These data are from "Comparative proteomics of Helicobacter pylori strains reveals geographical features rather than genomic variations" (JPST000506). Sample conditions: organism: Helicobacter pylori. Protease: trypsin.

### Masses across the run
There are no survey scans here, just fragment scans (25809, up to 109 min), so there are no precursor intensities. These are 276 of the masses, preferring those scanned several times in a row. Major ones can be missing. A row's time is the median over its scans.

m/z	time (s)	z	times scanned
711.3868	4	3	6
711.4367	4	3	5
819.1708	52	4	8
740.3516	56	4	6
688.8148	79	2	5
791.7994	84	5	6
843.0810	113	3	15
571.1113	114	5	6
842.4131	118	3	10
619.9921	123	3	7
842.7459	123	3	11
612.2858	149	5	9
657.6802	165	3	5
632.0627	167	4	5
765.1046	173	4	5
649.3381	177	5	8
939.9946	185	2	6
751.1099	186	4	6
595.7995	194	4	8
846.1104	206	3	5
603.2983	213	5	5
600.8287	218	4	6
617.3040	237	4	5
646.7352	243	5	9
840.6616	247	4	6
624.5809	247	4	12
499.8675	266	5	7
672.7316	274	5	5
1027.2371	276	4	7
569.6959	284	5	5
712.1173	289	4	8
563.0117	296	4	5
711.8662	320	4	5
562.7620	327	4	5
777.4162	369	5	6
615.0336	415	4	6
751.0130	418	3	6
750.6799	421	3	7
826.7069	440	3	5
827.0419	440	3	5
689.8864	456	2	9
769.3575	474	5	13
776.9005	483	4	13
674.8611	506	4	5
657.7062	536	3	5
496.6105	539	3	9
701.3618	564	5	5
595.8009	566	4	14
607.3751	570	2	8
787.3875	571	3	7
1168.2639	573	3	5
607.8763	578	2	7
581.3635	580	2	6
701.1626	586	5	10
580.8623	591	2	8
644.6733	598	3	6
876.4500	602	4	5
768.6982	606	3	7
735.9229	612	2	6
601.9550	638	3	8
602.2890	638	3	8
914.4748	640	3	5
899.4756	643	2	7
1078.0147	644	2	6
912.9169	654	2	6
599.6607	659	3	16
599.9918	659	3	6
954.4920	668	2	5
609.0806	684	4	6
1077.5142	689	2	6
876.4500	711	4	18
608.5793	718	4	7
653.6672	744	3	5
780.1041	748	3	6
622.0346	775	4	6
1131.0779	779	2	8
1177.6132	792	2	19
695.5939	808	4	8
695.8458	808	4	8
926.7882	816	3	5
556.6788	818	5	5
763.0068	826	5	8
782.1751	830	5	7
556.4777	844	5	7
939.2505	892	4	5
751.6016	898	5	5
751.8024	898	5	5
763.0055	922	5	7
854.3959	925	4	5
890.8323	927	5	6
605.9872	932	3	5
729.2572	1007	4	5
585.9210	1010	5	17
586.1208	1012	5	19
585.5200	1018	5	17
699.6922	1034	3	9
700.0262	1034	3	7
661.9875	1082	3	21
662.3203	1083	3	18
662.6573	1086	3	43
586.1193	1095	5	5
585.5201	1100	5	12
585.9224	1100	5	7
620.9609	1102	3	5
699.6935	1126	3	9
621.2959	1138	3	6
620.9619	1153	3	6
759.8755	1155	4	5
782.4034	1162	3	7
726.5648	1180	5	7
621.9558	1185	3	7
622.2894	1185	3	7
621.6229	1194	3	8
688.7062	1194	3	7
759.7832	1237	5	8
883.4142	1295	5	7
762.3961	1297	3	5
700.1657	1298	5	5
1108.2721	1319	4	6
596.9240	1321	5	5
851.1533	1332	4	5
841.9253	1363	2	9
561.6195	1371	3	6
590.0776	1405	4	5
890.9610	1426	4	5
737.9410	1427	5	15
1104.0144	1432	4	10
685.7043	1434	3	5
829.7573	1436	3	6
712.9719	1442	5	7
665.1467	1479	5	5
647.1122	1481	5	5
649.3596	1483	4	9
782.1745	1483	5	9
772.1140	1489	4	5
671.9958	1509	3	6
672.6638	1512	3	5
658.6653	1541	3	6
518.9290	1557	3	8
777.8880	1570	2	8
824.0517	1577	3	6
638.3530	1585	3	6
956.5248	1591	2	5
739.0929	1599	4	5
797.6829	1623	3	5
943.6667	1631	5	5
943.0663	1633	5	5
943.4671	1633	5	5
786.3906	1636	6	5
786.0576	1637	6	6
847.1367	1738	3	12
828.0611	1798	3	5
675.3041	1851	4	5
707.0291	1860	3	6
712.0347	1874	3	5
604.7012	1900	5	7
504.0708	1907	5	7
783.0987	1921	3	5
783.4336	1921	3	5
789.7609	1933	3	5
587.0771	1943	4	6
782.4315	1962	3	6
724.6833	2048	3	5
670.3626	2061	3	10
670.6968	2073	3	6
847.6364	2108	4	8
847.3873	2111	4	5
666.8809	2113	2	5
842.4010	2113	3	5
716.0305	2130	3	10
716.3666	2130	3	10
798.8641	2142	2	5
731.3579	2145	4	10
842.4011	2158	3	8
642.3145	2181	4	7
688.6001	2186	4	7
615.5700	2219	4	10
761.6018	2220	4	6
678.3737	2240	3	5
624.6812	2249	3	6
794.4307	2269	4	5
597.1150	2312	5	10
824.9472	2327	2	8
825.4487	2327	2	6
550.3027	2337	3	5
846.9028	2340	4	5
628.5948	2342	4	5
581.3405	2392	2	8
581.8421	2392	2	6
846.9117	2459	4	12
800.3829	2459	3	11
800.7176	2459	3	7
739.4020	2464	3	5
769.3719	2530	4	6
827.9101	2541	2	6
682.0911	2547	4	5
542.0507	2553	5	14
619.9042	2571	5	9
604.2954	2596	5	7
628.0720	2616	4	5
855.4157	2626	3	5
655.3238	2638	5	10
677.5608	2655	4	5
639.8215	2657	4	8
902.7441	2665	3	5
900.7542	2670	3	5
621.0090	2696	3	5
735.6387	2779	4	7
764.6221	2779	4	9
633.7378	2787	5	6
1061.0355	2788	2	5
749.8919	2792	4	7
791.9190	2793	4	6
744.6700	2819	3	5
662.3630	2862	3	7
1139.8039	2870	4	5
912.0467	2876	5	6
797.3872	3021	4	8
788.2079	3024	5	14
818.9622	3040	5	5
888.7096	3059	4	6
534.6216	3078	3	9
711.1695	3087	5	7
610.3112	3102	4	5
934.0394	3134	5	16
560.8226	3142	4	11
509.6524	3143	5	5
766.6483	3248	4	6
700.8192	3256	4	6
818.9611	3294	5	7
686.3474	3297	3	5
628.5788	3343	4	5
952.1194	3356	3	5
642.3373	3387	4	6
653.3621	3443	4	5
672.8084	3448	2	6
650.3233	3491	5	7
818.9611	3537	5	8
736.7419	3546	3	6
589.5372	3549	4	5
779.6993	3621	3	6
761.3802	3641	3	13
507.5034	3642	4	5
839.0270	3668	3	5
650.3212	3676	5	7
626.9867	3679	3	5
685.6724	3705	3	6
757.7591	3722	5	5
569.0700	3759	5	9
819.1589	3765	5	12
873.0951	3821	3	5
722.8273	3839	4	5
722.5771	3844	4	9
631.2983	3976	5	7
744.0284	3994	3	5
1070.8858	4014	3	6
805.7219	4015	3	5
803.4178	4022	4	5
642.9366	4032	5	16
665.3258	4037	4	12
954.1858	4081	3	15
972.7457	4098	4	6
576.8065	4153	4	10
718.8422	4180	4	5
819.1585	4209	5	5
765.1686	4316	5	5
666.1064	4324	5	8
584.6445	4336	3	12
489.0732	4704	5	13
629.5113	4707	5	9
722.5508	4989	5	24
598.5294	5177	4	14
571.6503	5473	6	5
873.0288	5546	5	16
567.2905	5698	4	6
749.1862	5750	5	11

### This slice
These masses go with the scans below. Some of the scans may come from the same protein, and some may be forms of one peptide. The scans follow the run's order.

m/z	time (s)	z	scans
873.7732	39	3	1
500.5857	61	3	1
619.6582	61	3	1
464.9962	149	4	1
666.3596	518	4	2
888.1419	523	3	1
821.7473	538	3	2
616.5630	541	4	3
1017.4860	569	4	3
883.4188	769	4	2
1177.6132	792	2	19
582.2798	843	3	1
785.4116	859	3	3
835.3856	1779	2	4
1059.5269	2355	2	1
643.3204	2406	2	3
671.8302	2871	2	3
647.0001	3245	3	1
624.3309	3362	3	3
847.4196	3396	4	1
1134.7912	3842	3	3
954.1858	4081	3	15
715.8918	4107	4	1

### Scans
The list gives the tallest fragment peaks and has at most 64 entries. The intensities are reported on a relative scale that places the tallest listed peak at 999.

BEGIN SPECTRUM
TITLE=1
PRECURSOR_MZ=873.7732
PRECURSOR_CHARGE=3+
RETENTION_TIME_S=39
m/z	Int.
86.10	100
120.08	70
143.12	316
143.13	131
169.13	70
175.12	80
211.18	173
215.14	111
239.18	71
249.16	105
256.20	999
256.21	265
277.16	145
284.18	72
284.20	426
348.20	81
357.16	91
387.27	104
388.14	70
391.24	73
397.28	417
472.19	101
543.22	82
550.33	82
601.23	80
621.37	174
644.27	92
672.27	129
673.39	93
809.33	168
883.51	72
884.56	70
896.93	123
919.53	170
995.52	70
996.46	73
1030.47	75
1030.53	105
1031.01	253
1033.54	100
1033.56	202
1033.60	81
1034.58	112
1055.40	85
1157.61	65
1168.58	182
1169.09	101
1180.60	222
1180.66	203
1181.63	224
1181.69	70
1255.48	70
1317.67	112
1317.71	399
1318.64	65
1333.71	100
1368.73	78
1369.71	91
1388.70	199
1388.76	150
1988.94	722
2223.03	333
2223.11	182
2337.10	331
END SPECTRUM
Candidates:
#1 [Carbamidomethyl]-LILYAPVC[Carbamidomethyl]DEAHFNNAIAYLVR (70%)
#2 something unlisted (30%)
Peak assignments: 256.20 a2; 1988.94 y17; 284.20 b2; 397.28 b3; 1317.71 y11; 2223.03 y19; 143.12 a1; 1180.66 y10; 1033.56 y9; 1168.58 y20 2+; 621.37 y5; 919.53 y8; 1388.76 y12; 277.16 LY internal; 672.27 PVC[Carbamidomethyl]DEA internal; 896.93 y15 2+; 1030.53 y18 2+; 387.27 y3; 550.33 y4; 175.12 y1; 601.23 PVC[Carbamidomethyl]DE internal; 120.08 imm(F)

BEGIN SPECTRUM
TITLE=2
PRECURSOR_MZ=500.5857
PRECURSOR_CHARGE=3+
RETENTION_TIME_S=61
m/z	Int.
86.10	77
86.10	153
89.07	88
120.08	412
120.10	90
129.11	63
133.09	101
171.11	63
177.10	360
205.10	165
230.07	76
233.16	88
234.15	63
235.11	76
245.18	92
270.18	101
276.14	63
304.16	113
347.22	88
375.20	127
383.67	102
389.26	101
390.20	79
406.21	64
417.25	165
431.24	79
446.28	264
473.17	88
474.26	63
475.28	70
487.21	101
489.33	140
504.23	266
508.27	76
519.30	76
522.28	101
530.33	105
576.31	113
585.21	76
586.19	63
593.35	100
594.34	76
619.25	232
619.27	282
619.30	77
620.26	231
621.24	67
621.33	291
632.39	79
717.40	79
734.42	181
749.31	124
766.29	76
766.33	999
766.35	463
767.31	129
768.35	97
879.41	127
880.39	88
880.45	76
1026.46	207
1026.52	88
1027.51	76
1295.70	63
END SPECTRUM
Candidates:
#1 GFLGVFLFDNNEK (99%)
Peak assignments: 766.33 y6; 120.08 imm(F); 177.10 a2; 621.33 b6; 619.27 y5; 504.23 y4; 1026.46 y8; 734.42 b7; 205.10 b2; 375.20 b4; 879.41 y7; 749.31 y6-NH3; 304.16 GVF internal; 383.67 y6 2+; 487.21 y4-NH3; 270.18 LGV internal; 390.20 y3; 86.10 imm(L/I); 230.07 DN internal; 474.26 b5; 171.11 LG internal

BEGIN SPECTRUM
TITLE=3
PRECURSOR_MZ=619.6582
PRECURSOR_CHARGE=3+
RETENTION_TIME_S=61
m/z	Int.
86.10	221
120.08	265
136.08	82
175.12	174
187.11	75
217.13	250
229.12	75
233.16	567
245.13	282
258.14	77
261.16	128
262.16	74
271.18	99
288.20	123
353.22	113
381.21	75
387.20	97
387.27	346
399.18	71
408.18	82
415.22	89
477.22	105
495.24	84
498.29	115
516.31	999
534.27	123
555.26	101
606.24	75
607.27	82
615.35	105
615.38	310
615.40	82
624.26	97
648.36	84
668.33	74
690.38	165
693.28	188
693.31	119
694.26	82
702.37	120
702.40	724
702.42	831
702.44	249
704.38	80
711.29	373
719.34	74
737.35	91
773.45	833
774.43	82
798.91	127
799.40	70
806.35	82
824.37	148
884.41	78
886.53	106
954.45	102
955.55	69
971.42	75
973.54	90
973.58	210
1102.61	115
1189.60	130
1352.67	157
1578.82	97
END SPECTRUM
Candidates:
#1 IFPFYSESLASVEVLR (99%)
Peak assignments: 516.31 y4; 773.45 y7; 702.42 y6; 233.16 a2; 711.29 PFYSES internal; 387.27 y3; 615.38 y5; 245.13 FP internal; 120.08 imm(F); 973.58 y9; 175.12 y1; 261.16 b2; 798.91 y14 2+; 288.20 y2; 1102.61 y10; 886.53 y8; 555.26 FPFY internal; 271.18 y2-NH3; 1578.82 y14-H2O; 737.35 b6-H2O; 136.08 imm(Y); 884.41 b7; 258.14 ASV internal; 187.11 SV internal; 955.55 y9-H2O

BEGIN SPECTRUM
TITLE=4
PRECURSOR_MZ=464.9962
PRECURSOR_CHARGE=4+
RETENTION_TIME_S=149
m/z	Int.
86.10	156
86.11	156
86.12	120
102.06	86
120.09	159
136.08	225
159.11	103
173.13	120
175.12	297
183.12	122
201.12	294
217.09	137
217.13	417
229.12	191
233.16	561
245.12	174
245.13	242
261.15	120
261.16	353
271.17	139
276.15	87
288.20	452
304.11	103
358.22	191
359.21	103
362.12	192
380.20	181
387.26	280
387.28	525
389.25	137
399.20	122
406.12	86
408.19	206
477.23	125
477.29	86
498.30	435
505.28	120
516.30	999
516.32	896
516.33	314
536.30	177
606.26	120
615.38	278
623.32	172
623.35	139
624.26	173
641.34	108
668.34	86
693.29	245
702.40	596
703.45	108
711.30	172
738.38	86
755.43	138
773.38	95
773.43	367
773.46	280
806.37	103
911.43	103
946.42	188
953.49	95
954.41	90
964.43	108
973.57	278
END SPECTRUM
The same neutral mass as scan 3, at another charge. Shared peaks include scan 3's b2, y1, y2, y4, y5, y7 and y9.
Candidates:
#1 IFPFYSESLASVEVLR (99%)
Peak assignments: 516.32 y4; 233.16 a2; 387.28 y3; 288.20 y2; 498.30 y4-H2O; 261.16 b2; 175.12 y1; 773.46 y7; 615.38 y5; 973.57 y9; 408.19 PFY internal; 358.22 b3; 624.26 PFYSE internal; 711.30 PFYSES internal; 271.17 y2-NH3; 755.43 y7-H2O; 505.28 b4; 304.11 SES internal; 668.34 b5

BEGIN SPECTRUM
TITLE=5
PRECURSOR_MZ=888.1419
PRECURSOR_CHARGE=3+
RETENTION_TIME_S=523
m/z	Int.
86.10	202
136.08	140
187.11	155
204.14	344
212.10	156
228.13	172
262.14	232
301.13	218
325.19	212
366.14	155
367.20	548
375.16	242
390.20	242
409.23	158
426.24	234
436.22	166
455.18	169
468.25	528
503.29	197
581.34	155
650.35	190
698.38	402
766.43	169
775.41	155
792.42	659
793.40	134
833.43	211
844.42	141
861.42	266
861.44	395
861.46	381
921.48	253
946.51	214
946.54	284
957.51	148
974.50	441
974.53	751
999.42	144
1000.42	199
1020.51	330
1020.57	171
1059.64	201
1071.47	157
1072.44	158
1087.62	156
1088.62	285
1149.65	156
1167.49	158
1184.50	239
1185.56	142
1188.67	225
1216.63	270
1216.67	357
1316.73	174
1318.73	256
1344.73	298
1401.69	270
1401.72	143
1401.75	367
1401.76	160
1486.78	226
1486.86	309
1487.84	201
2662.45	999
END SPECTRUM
Candidates:
#1 EDRLLAYLLEQGIKVEPNLTYGK (98%)
Peak assignments: 2662.45 precursor; 974.53 b8; 792.42 y7; 367.20 y3; 468.25 y4; 698.38 b6; 861.44 b7; 1216.67 b10; 204.14 y2; 1344.73 b11; 946.54 a8; 1318.73 y12; 921.48 y8; 426.24 PNLT internal; 1188.67 a10; 325.19 PNL internal; 1316.73 a11; 1087.62 b9; 187.11 y2-NH3; 581.34 y5; 775.41 y7-NH3; 957.51 b8-NH3; 1401.72 b12; 844.42 b7-NH3

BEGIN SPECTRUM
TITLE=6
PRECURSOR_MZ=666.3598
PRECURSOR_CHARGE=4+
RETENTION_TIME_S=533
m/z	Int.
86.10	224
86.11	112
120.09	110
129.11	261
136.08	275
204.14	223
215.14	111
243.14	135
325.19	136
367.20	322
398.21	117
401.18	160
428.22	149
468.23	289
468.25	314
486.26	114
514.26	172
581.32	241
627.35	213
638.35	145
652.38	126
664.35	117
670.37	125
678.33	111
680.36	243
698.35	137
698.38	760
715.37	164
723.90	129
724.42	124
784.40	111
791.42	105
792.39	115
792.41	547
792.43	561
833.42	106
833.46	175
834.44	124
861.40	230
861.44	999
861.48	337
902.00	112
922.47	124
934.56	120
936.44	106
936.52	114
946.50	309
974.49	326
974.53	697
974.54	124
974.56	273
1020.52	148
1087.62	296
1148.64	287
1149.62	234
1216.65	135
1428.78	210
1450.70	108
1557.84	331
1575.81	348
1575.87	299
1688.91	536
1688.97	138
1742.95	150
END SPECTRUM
Same neutral mass as scan 5, at another charge and at about the same time. The peaks in common include scan 5's b7, b8, b9, b10, y2, y3, y4 and y7.
Candidates:
#1 EDRLLAYLLEQGIKVEPNLTYGK (99%)
Peak assignments: 861.44 b7; 698.38 b6; 974.53 b8; 792.43 y7; 1688.91 y15; 1575.81 y14; 1557.84 y14-H2O; 367.20 y3; 468.25 y4; 1087.62 b9; 1148.64 y10; 136.08 imm(Y); 680.36 b6-H2O; 581.32 y5; 204.14 y2; 627.35 b5; 1428.78 y13-H2O; 514.26 b4; 401.18 b3; 1020.52 y9; 325.19 PNL internal; 1216.65 b10; 723.90 y13 2+; 664.35 b11-NH3 2+; 486.26 a4; 678.33 y6-NH3

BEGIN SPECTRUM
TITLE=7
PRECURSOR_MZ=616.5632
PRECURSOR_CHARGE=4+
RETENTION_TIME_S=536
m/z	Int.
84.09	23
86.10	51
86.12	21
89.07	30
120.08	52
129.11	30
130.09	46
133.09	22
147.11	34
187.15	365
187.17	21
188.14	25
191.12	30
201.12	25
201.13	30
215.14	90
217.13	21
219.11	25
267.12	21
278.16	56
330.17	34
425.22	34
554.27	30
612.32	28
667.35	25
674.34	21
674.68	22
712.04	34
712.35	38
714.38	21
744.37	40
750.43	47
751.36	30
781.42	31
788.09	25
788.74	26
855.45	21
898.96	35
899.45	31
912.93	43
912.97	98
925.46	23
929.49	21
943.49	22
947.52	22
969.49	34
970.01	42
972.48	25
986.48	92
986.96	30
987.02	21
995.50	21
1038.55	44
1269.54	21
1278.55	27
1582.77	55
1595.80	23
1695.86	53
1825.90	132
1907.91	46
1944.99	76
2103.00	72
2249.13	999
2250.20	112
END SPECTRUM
Candidates:
#1 TIDLLRDELNQAREEIEFMK (75%)
#2 TIDILRDELNQAREEIEFMK (25%)
I/L variants: identical fragment masses.
Peak assignments for the leading candidate: 2249.13 y18; 187.15 a2; 215.14 b2; 278.16 y2; 86.10 imm(L/I); 1907.91 y15; 898.96 b15 2+; 425.22 y3; 147.11 y1; 330.17 b3; 712.04 y17 3+; 554.27 y4; 612.32 precursor-NH3 4+; 788.09 y19 3+; 667.35 y5; 674.34 y16 3+

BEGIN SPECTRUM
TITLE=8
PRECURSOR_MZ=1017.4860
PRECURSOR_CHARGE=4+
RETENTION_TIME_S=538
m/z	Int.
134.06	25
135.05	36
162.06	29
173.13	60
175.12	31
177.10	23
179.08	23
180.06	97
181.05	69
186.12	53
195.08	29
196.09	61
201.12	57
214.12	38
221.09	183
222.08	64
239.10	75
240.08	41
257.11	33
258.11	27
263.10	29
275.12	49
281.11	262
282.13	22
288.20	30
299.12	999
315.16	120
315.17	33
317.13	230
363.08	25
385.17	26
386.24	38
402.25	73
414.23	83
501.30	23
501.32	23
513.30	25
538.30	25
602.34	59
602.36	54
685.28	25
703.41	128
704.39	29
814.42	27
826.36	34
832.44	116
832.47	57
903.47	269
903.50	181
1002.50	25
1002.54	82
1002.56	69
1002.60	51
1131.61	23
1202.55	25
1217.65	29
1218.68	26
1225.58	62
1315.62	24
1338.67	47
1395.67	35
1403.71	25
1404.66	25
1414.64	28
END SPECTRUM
Candidates: not identified

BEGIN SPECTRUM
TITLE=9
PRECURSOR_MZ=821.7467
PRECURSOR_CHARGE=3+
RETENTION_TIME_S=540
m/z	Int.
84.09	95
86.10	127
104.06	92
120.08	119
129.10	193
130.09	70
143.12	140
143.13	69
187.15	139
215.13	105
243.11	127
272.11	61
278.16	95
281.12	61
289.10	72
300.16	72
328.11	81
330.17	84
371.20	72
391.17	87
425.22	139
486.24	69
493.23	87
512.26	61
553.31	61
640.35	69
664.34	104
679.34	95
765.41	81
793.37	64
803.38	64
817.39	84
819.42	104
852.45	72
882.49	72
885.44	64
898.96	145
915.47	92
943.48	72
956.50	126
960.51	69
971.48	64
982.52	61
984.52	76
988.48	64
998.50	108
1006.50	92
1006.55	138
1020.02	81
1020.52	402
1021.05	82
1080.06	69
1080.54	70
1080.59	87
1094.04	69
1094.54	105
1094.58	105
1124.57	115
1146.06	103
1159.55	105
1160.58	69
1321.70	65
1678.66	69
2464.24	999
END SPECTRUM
Candidates:
#1 TIDLLRDELNQAREEIEFMK (70%)
#2 TIDILRDELNQAREEIEFMK (20%)
I/L variants: identical fragment masses.
Peak assignments for the leading candidate: 129.10 y1-H2O; 898.96 b15 2+; 187.15 a2; 425.22 y3; 956.50 b8; 120.08 imm(F); 278.16 y2; 330.17 b3; 1020.02 b17 2+; 130.09 y1-NH3

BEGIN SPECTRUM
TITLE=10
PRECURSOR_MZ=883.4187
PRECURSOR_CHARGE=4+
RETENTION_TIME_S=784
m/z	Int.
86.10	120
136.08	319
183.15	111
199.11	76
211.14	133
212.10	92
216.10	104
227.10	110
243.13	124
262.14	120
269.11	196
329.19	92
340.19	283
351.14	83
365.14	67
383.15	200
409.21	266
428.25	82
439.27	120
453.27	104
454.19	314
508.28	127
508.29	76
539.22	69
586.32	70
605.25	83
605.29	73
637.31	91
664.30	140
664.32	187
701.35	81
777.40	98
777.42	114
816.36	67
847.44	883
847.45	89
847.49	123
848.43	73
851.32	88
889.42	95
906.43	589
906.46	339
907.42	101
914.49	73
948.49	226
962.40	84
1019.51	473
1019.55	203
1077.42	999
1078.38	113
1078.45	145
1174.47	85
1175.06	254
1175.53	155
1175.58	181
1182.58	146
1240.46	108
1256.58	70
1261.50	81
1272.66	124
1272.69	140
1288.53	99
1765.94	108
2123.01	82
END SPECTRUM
Candidates:
#1 MHNAPILELYPEMDGRFEDPNLTPLEVFDK (99%)
Peak assignments: 906.46 b8; 136.08 imm(Y); 454.19 b4; 340.19 PLE internal; 409.21 y3; 1175.06 y20 2+; 948.49 y8; 1019.55 b9; 383.15 b3; 269.11 b2; 664.32 b6; 1182.58 b10; 1272.69 y11; 508.28 y4; 262.14 y2; 453.27 PILE internal; 777.40 b7; 889.42 b8-NH3; 637.31 y5; 847.45 y7; 2123.01 y18; 701.35 PLEVFD internal; 1256.58 y21 2+; 586.32 PLEVF internal; 365.14 b3-H2O

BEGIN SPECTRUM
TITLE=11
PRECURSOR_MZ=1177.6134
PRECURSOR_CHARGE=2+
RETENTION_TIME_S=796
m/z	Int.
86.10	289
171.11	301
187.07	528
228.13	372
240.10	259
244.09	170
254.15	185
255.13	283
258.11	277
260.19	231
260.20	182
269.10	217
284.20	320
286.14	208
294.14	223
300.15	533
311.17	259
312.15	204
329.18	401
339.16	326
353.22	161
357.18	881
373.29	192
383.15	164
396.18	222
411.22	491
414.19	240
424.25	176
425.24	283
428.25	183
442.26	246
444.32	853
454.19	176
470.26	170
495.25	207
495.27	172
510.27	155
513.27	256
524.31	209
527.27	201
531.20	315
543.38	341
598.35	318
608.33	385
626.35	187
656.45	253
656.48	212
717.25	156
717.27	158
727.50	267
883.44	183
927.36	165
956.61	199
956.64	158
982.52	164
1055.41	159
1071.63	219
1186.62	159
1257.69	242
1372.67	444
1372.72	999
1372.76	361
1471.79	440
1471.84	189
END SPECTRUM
Candidates:
#1 GLGEIGVEQVDADDTQALVALIK (99%)
Peak assignments: 1372.72 y13; 357.18 b4; 444.32 y4; 300.15 LGE internal; 1471.79 y14; 329.18 a4; 608.33 b7-H2O; 228.13 b3; 543.38 y5; 339.16 b4-H2O; 284.20 ALV internal; 598.35 a7; 171.11 b2; 727.50 y7; 1257.69 y12; 1071.63 y10; 656.48 y6; 286.14 GVE internal; 527.27 b6; 956.61 y9; 373.29 y3; 626.35 b7; 883.44 b9; 470.26 b5; 982.52 b10

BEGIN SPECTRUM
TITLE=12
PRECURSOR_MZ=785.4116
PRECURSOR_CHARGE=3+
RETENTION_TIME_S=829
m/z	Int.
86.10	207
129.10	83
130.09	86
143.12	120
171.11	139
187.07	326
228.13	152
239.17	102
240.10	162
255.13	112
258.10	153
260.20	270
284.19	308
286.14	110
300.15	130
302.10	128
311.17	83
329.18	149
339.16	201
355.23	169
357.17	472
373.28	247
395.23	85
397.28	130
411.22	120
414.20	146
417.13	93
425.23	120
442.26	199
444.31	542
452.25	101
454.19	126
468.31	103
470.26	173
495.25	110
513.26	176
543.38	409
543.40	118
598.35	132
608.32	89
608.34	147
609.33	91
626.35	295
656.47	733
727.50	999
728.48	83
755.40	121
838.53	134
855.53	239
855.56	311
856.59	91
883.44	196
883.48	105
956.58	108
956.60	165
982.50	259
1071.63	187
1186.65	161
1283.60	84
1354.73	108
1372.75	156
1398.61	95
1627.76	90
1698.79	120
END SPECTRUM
Same neutral mass as scan 11, in a different charge state. Recurring here: scan 11's b10, y3, y4, y5, y6, y7, y9 and y10.
Candidates:
#1 GLGEIGVEQVDADDTQALVALIK (99%)
Peak assignments: 727.50 y7; 656.47 y6; 444.31 y4; 357.17 b4; 543.38 y5; 187.07 GE internal; 855.56 y8; 284.19 ALV internal; 626.35 b7; 260.20 y2; 982.50 b10; 373.28 y3; 339.16 b4-H2O; 442.26 a5; 883.44 b9; 1071.63 y10; 470.26 b5; 355.23 ALVA internal; 956.60 y9; 240.10 EQ-H2O internal; 1186.65 y11; 258.10 EQ internal; 228.13 b3; 329.18 a4; 608.34 b7-H2O; 414.20 GVEQ internal; 171.11 b2; 838.53 y8-NH3; 598.35 a7; 300.15 LGE internal; 302.10 DAD internal; 755.40 b8; 143.12 a2; 1698.79 b17; 286.14 GVE internal; 1354.73 y13-H2O; 452.25 b5-H2O; 1398.61 b14; 1627.76 b16; 130.09 y1-NH3; 1283.60 b13; 129.10 y1-H2O

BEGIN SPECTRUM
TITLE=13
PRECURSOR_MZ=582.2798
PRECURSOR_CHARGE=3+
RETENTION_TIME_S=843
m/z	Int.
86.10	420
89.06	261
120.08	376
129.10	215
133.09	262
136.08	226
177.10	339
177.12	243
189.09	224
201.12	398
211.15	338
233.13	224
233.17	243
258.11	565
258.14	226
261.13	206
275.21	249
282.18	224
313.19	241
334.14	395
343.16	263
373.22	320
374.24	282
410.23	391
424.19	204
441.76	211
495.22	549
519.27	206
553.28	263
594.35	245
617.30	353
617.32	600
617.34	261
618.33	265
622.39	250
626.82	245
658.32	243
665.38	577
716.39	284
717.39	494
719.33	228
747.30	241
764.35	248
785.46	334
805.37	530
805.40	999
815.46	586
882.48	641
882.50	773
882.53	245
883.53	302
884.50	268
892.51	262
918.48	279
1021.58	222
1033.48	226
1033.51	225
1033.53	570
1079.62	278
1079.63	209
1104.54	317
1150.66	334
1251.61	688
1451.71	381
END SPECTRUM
Candidates: none found

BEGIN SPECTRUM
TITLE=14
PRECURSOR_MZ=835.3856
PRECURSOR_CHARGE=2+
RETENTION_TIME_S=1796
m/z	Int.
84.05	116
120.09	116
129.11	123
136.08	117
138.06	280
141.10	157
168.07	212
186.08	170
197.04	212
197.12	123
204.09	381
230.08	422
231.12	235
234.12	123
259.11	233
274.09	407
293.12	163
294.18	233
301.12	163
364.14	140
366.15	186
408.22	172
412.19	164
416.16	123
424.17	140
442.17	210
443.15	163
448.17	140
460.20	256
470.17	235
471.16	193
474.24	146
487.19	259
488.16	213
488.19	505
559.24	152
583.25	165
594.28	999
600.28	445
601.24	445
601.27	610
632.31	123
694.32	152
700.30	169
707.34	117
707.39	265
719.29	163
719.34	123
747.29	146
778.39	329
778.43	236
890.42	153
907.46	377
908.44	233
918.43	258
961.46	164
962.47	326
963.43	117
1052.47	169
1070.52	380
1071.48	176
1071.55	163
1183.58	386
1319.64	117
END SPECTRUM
Candidates:
#1 [Gln->pyro-Glu]-QFNNLYEALGENFK (99%)
Peak assignments: 594.28 y5; 600.28 b5; 1183.58 y10; 1070.52 y9; 907.46 y8; 707.39 y6; 487.19 b4; 231.12 a2; 470.17 b4-NH3; 259.11 b2; 294.18 y2; 408.22 y3; 583.25 b5-NH3; 890.42 y8-NH3; 136.08 imm(Y); 963.43 b8

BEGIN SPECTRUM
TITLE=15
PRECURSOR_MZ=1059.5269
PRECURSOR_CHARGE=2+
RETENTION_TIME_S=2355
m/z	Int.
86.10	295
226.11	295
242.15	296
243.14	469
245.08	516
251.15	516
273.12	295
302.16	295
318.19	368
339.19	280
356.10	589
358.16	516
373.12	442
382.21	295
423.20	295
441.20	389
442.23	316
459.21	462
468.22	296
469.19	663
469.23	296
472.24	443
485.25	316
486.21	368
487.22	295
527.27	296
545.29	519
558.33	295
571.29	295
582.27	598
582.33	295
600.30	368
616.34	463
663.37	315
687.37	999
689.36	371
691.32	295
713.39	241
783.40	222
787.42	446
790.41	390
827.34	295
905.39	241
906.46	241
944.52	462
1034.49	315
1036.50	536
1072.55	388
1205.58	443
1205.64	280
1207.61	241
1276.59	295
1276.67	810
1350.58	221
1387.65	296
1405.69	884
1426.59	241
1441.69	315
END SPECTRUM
Candidates:
#1 QDELLLEAFNSAVAANIGNK at M+1 (35%)
#2 EIDSLHFVFDFKLTHNR (30%)
#3 something unlisted (35%)
Another sequence also explains some of the peaks.
Peak assignments for the leading candidate: 687.37 y7; 1405.69 y14; 1276.67 y13; 469.19 b4-NH3; 582.27 b5-NH3; 356.10 b3-NH3; 358.16 DEL internal; 616.34 y6; 944.52 y10; 242.15 AVA internal; 273.12 NSA internal; 1205.64 y12

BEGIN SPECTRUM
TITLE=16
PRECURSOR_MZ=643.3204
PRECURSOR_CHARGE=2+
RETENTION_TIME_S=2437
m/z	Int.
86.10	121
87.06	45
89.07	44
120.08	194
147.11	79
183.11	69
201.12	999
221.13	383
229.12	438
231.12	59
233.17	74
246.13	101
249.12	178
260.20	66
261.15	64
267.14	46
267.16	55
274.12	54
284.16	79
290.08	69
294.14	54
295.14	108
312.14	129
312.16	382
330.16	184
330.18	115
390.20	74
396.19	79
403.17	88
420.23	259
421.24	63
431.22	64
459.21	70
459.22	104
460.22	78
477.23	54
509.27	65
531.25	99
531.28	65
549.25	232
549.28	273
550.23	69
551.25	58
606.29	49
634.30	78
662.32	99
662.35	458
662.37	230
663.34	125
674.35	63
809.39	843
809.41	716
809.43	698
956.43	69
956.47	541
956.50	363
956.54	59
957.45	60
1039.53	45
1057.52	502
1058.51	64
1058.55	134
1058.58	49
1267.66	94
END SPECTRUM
Candidates:
#1 DLTFFLEC[Carbamidomethyl]LK (99%)
Peak assignments: 201.12 a2; 809.43 y6; 1057.52 y8; 662.35 y5; 229.12 b2; 221.13 TF-CO internal; 312.16 b3-H2O; 956.50 y7; 549.28 y4; 420.23 y3; 120.08 imm(F); 330.16 b3; 249.12 TF internal; 295.14 FF internal; 459.22 b4-H2O; 531.25 y4-H2O; 403.17 LEC[Carbamidomethyl] internal; 147.11 y1; 396.19 TFF internal; 390.20 FLE internal; 290.08 EC[Carbamidomethyl] internal; 260.20 y2; 509.27 LTFF internal; 477.23 b4; 606.29 b5-H2O; 1039.53 y8-H2O

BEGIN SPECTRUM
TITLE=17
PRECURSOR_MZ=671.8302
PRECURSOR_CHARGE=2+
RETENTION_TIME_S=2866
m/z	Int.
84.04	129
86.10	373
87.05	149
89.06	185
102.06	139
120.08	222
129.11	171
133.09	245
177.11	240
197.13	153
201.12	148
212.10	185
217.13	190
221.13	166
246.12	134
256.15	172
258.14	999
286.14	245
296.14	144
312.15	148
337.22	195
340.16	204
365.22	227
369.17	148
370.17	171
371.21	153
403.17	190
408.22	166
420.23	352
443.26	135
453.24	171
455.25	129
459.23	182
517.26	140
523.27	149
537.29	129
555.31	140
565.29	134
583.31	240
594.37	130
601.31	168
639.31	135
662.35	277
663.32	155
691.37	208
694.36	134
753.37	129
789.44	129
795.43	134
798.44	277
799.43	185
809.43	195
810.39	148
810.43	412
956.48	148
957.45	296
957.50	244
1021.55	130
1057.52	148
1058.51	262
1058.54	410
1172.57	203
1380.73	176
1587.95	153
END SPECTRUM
Candidates:
#1 [Carbamidomethyl]-DLTFFLEC[Carbamidomethyl]LK (45%)
#2 D[Carbamidomethyl]LTFFLEC[Carbamidomethyl]LK (25%)
#3 something unlisted (30%)
The fragments leave the site open.
Peak assignments for the leading candidate: 258.14 a2; 420.23 y3; 662.35 y5; 286.14 b2; 120.08 imm(F); 809.43 y6; 663.32 precursor-NH3 2+; 369.17 b3-H2O; 956.48 y7; 1057.52 y8; 84.04 imm(E-H2O)

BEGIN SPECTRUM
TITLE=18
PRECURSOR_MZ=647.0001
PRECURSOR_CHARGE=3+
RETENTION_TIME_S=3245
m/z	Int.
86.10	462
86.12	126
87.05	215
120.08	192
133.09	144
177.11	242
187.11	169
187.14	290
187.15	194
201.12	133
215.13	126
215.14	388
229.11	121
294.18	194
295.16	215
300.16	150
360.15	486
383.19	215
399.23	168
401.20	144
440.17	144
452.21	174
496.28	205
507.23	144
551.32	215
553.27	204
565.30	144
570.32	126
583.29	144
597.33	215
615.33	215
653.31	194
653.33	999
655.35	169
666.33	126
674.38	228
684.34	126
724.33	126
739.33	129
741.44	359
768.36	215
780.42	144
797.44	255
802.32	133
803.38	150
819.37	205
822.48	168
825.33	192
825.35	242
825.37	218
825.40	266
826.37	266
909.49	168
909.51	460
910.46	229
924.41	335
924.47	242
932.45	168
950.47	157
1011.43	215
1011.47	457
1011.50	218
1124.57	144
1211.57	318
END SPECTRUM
Candidates:
#1 TLIDATLSLSVGDPFDFK (90%)
Peak assignments: 653.33 y5; 360.15 DPF internal; 1011.47 y9; 215.14 b2; 1211.57 y11; 187.14 a2; 797.44 b8-H2O; 910.46 y17-H2O 2+; 825.37 y7; 597.33 b6-H2O; 615.33 b6; 768.36 y6; 496.28 b5-H2O; 294.18 y2; 120.08 imm(F); 401.20 IDAT internal; 1124.57 y10

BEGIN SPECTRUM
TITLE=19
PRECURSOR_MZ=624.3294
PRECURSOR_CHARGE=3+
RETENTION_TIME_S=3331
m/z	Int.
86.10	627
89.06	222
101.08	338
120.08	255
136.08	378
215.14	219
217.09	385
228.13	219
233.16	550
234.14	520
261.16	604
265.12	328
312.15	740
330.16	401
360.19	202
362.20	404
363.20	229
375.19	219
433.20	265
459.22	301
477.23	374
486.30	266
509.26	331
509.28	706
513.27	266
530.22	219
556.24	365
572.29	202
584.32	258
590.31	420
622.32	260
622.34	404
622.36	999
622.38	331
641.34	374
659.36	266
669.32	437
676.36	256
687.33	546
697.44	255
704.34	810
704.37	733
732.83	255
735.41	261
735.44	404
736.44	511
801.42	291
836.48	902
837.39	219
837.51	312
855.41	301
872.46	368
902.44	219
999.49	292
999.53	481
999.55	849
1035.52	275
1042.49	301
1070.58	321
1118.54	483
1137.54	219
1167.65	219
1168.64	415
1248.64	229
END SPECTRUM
Candidates:
#1 N[Deamidated]TIFLNPAYTILFQSK (98%)
Peak assignments: 622.36 y5; 836.48 y7; 999.55 y8; 312.15 b3-H2O; 704.37 b6; 509.28 y4; 261.16 IF internal; 233.16 IF-CO internal; 687.33 b6-NH3; 234.14 y2; 1118.54 b10-H2O; 590.31 b5; 362.20 y3; 735.44 y6; 330.16 b3; 217.09 b2; 136.08 imm(Y); 477.23 b4; 641.34 y11 2+; 872.46 b8; 1070.58 y9; 459.22 b4-H2O; 855.41 b8-NH3; 801.42 b7; 1035.52 b9; 584.32 y10 2+; 120.08 imm(F); 1167.65 y10; 215.14 TI internal; 228.13 LN internal

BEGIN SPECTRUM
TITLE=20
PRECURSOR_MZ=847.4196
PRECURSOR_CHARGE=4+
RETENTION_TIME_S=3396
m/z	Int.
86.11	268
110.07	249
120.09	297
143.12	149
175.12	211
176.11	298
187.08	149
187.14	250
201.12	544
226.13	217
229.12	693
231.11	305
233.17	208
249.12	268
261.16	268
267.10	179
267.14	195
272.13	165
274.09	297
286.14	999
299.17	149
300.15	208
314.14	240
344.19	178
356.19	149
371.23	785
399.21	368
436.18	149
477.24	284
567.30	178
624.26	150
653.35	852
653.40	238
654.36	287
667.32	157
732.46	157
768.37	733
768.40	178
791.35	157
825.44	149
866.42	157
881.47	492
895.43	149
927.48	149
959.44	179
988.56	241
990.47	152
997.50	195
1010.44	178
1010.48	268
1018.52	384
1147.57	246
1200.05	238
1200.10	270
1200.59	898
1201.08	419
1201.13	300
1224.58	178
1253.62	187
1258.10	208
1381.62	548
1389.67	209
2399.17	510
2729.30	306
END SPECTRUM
Candidates:
#1 VEGIIFTLDPMGNPIREDLEEHIDYLTTR (90%)
Peak assignments: 286.14 b3; 653.35 y5; 229.12 b2; 201.12 a2; 2399.17 y20; 881.47 y7; 1018.52 y8; 1200.10 y20 2+; 110.07 imm(H); 1147.57 y9; 175.12 y1; 1253.62 b22 2+; 895.43 y14 2+

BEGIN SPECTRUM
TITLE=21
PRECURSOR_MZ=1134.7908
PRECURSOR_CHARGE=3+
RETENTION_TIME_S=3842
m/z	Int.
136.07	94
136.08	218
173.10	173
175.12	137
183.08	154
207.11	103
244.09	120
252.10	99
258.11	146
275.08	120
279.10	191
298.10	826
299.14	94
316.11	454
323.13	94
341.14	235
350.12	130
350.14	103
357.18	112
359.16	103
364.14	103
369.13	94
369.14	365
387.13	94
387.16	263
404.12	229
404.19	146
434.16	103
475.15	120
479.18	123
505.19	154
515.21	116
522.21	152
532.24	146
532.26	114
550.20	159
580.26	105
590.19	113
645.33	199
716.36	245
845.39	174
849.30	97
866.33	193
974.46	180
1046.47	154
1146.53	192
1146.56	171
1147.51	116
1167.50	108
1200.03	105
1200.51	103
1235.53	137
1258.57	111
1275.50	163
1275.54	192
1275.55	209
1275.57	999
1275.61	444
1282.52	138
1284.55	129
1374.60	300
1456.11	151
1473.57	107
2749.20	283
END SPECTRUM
Candidates: no confident match

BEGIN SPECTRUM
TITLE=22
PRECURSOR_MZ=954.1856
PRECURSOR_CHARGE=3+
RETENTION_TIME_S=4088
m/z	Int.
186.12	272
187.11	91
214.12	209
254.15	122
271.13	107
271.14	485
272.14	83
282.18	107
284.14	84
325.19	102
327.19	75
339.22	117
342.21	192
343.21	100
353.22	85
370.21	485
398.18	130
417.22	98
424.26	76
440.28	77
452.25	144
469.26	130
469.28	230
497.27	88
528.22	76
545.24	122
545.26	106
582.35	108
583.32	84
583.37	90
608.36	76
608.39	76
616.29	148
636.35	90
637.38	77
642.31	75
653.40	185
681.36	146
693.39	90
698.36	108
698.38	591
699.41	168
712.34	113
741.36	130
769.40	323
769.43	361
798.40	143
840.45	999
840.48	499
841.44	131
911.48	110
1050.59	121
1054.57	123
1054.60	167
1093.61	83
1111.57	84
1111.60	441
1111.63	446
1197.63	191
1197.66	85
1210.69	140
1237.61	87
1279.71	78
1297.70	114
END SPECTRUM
Candidates:
#1 [Carbamidomethyl]-GVGVVIAPWNFPVGISVGTIAAPLAAGNR (75%)
#2 something unlisted (25%)
Peak assignments: 698.38 y7; 840.48 y9; 370.21 b4; 271.14 b3; 1111.63 y12; 769.43 y8; 186.12 a2; 469.28 b5; 214.12 b2; 342.21 a4; 1197.63 b11; 653.40 b7; 1054.60 y11; 681.36 y7-NH3; 1210.69 y13; 254.15 PVG internal; 1050.59 b10; 1297.70 y14; 417.22 y4; 187.11 SV internal; 353.22 IAAP internal; 284.14 PW internal; 272.14 y2-NH3; 1093.61 y12-H2O; 1279.71 y14-H2O; 642.31 PWNFP internal

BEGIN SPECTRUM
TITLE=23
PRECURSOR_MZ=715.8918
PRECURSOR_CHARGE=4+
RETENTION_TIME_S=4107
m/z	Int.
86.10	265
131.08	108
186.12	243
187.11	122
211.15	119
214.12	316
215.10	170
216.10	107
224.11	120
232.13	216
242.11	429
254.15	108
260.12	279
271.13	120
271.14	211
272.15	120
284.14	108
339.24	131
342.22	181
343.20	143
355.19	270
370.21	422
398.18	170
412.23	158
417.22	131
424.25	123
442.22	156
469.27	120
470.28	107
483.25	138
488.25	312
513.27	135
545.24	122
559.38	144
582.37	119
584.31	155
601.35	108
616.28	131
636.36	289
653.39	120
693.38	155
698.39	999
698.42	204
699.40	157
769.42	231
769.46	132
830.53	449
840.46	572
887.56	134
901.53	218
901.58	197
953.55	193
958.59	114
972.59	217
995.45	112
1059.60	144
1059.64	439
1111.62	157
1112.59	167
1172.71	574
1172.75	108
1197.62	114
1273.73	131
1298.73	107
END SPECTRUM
Candidates:
#1 [Carbamidomethyl]-GVGVVIAPWNFPVGISVGTIAAPLAAGNR (70%)
#2 something unlisted (30%)
Peak assignments: 698.39 y7; 840.46 y9; 370.21 b4; 214.12 b2; 488.25 y5; 186.12 a2; 769.42 y8; 271.14 b3; 953.55 y10; 398.18 PWN internal; 412.23 y9-NH3 2+; 1111.62 y12; 584.31 y6-NH3; 343.20 GTIA internal; 417.22 y4; 545.24 PWNF internal; 469.27 b5; 653.39 b7; 1197.62 b11; 601.35 y6

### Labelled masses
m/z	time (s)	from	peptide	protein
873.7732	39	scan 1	[Carbamidomethyl]-LILYAPVC[Carbamidomethyl]DEAHFNNAIAYLVR (uncertain)	L-glutamate gamma-semialdehyde dehydrogenase (A0A6F8ESG6), if the peptide is right
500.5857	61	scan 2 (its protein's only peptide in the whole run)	GFLGVFLFDNNEK	Uncharacterized protein (A0AAE7DUD4) (rests on one peptide)
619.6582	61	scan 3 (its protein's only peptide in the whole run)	IFPFYSESLASVEVLR	rplS (rests on one peptide)
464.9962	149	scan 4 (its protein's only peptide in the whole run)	IFPFYSESLASVEVLR	rplS (rests on one peptide)
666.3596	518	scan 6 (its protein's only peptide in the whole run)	EDRLLAYLLEQGIKVEPNLTYGK	lysS (rests on one peptide)
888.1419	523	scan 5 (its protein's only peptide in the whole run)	EDRLLAYLLEQGIKVEPNLTYGK	lysS (rests on one peptide)
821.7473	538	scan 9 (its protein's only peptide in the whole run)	TIDLLRDELNQAREEIEFMK (I or L uncertain)	DUF3972 domain-containing protein (A0AB74KKQ4) (rests on one peptide)
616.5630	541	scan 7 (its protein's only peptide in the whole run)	TIDLLRDELNQAREEIEFMK (I or L uncertain)	DUF3972 domain-containing protein (A0AB74KKQ4) (rests on one peptide)
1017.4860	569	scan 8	unassigned	-
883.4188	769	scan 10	MHNAPILELYPEMDGRFEDPNLTPLEVFDK	L-glutamate gamma-semialdehyde dehydrogenase (A0A6F8ESG6)
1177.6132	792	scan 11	GLGEIGVEQVDADDTQALVALIK	a variant or close relative of Saccharopine dehydrogenase (A0A2A6UY84)
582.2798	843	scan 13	unassigned	-
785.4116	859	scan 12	GLGEIGVEQVDADDTQALVALIK	a variant or close relative of Saccharopine dehydrogenase (A0A2A6UY84)
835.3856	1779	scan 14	[Gln->pyro-Glu]-QFNNLYEALGENFK	ygiC
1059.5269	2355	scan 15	QDELLLEAFNSAVAANIGNK at M+1 (only a guess)	alpA, if the peptide is right
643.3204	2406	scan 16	DLTFFLEC[Carbamidomethyl]LK	L-glutamate gamma-semialdehyde dehydrogenase (A0A6F8ESG6)
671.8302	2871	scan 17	[Carbamidomethyl]-DLTFFLEC[Carbamidomethyl]LK (only a guess)	L-glutamate gamma-semialdehyde dehydrogenase (A0A6F8ESG6), if the peptide is right
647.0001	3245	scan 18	TLIDATLSLSVGDPFDFK	L-glutamate gamma-semialdehyde dehydrogenase (A0A6F8ESG6)
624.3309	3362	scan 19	N[Deamidated]TIFLNPAYTILFQSK	ygiC
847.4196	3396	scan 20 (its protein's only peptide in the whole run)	VEGIIFTLDPMGNPIREDLEEHIDYLTTR	Helicase (A0A2A6TV99) (rests on one peptide)
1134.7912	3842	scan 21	unassigned	-
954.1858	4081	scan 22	[Carbamidomethyl]-GVGVVIAPWNFPVGISVGTIAAPLAAGNR (uncertain)	L-glutamate gamma-semialdehyde dehydrogenase (A0A6F8ESG6), if the peptide is right
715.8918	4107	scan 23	[Carbamidomethyl]-GVGVVIAPWNFPVGISVGTIAAPLAAGNR (uncertain)	L-glutamate gamma-semialdehyde dehydrogenase (A0A6F8ESG6), if the peptide is right

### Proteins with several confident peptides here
- Scans 10, 16 and 18: 3 peptides of L-glutamate gamma-semialdehyde dehydrogenase (A0A6F8ESG6). These scans cover residues 500-529, 795-812 and 1079-1088 of its 1185 residues. Scans 1, 17, 22 and 23 may belong here too.
- Scans 14 and 19: 2 peptides of Acid--amine ligase YgiC (ygiC, A0AAD1G4H9). These scans cover residues 144-157 and 261-276 of its 390 residues.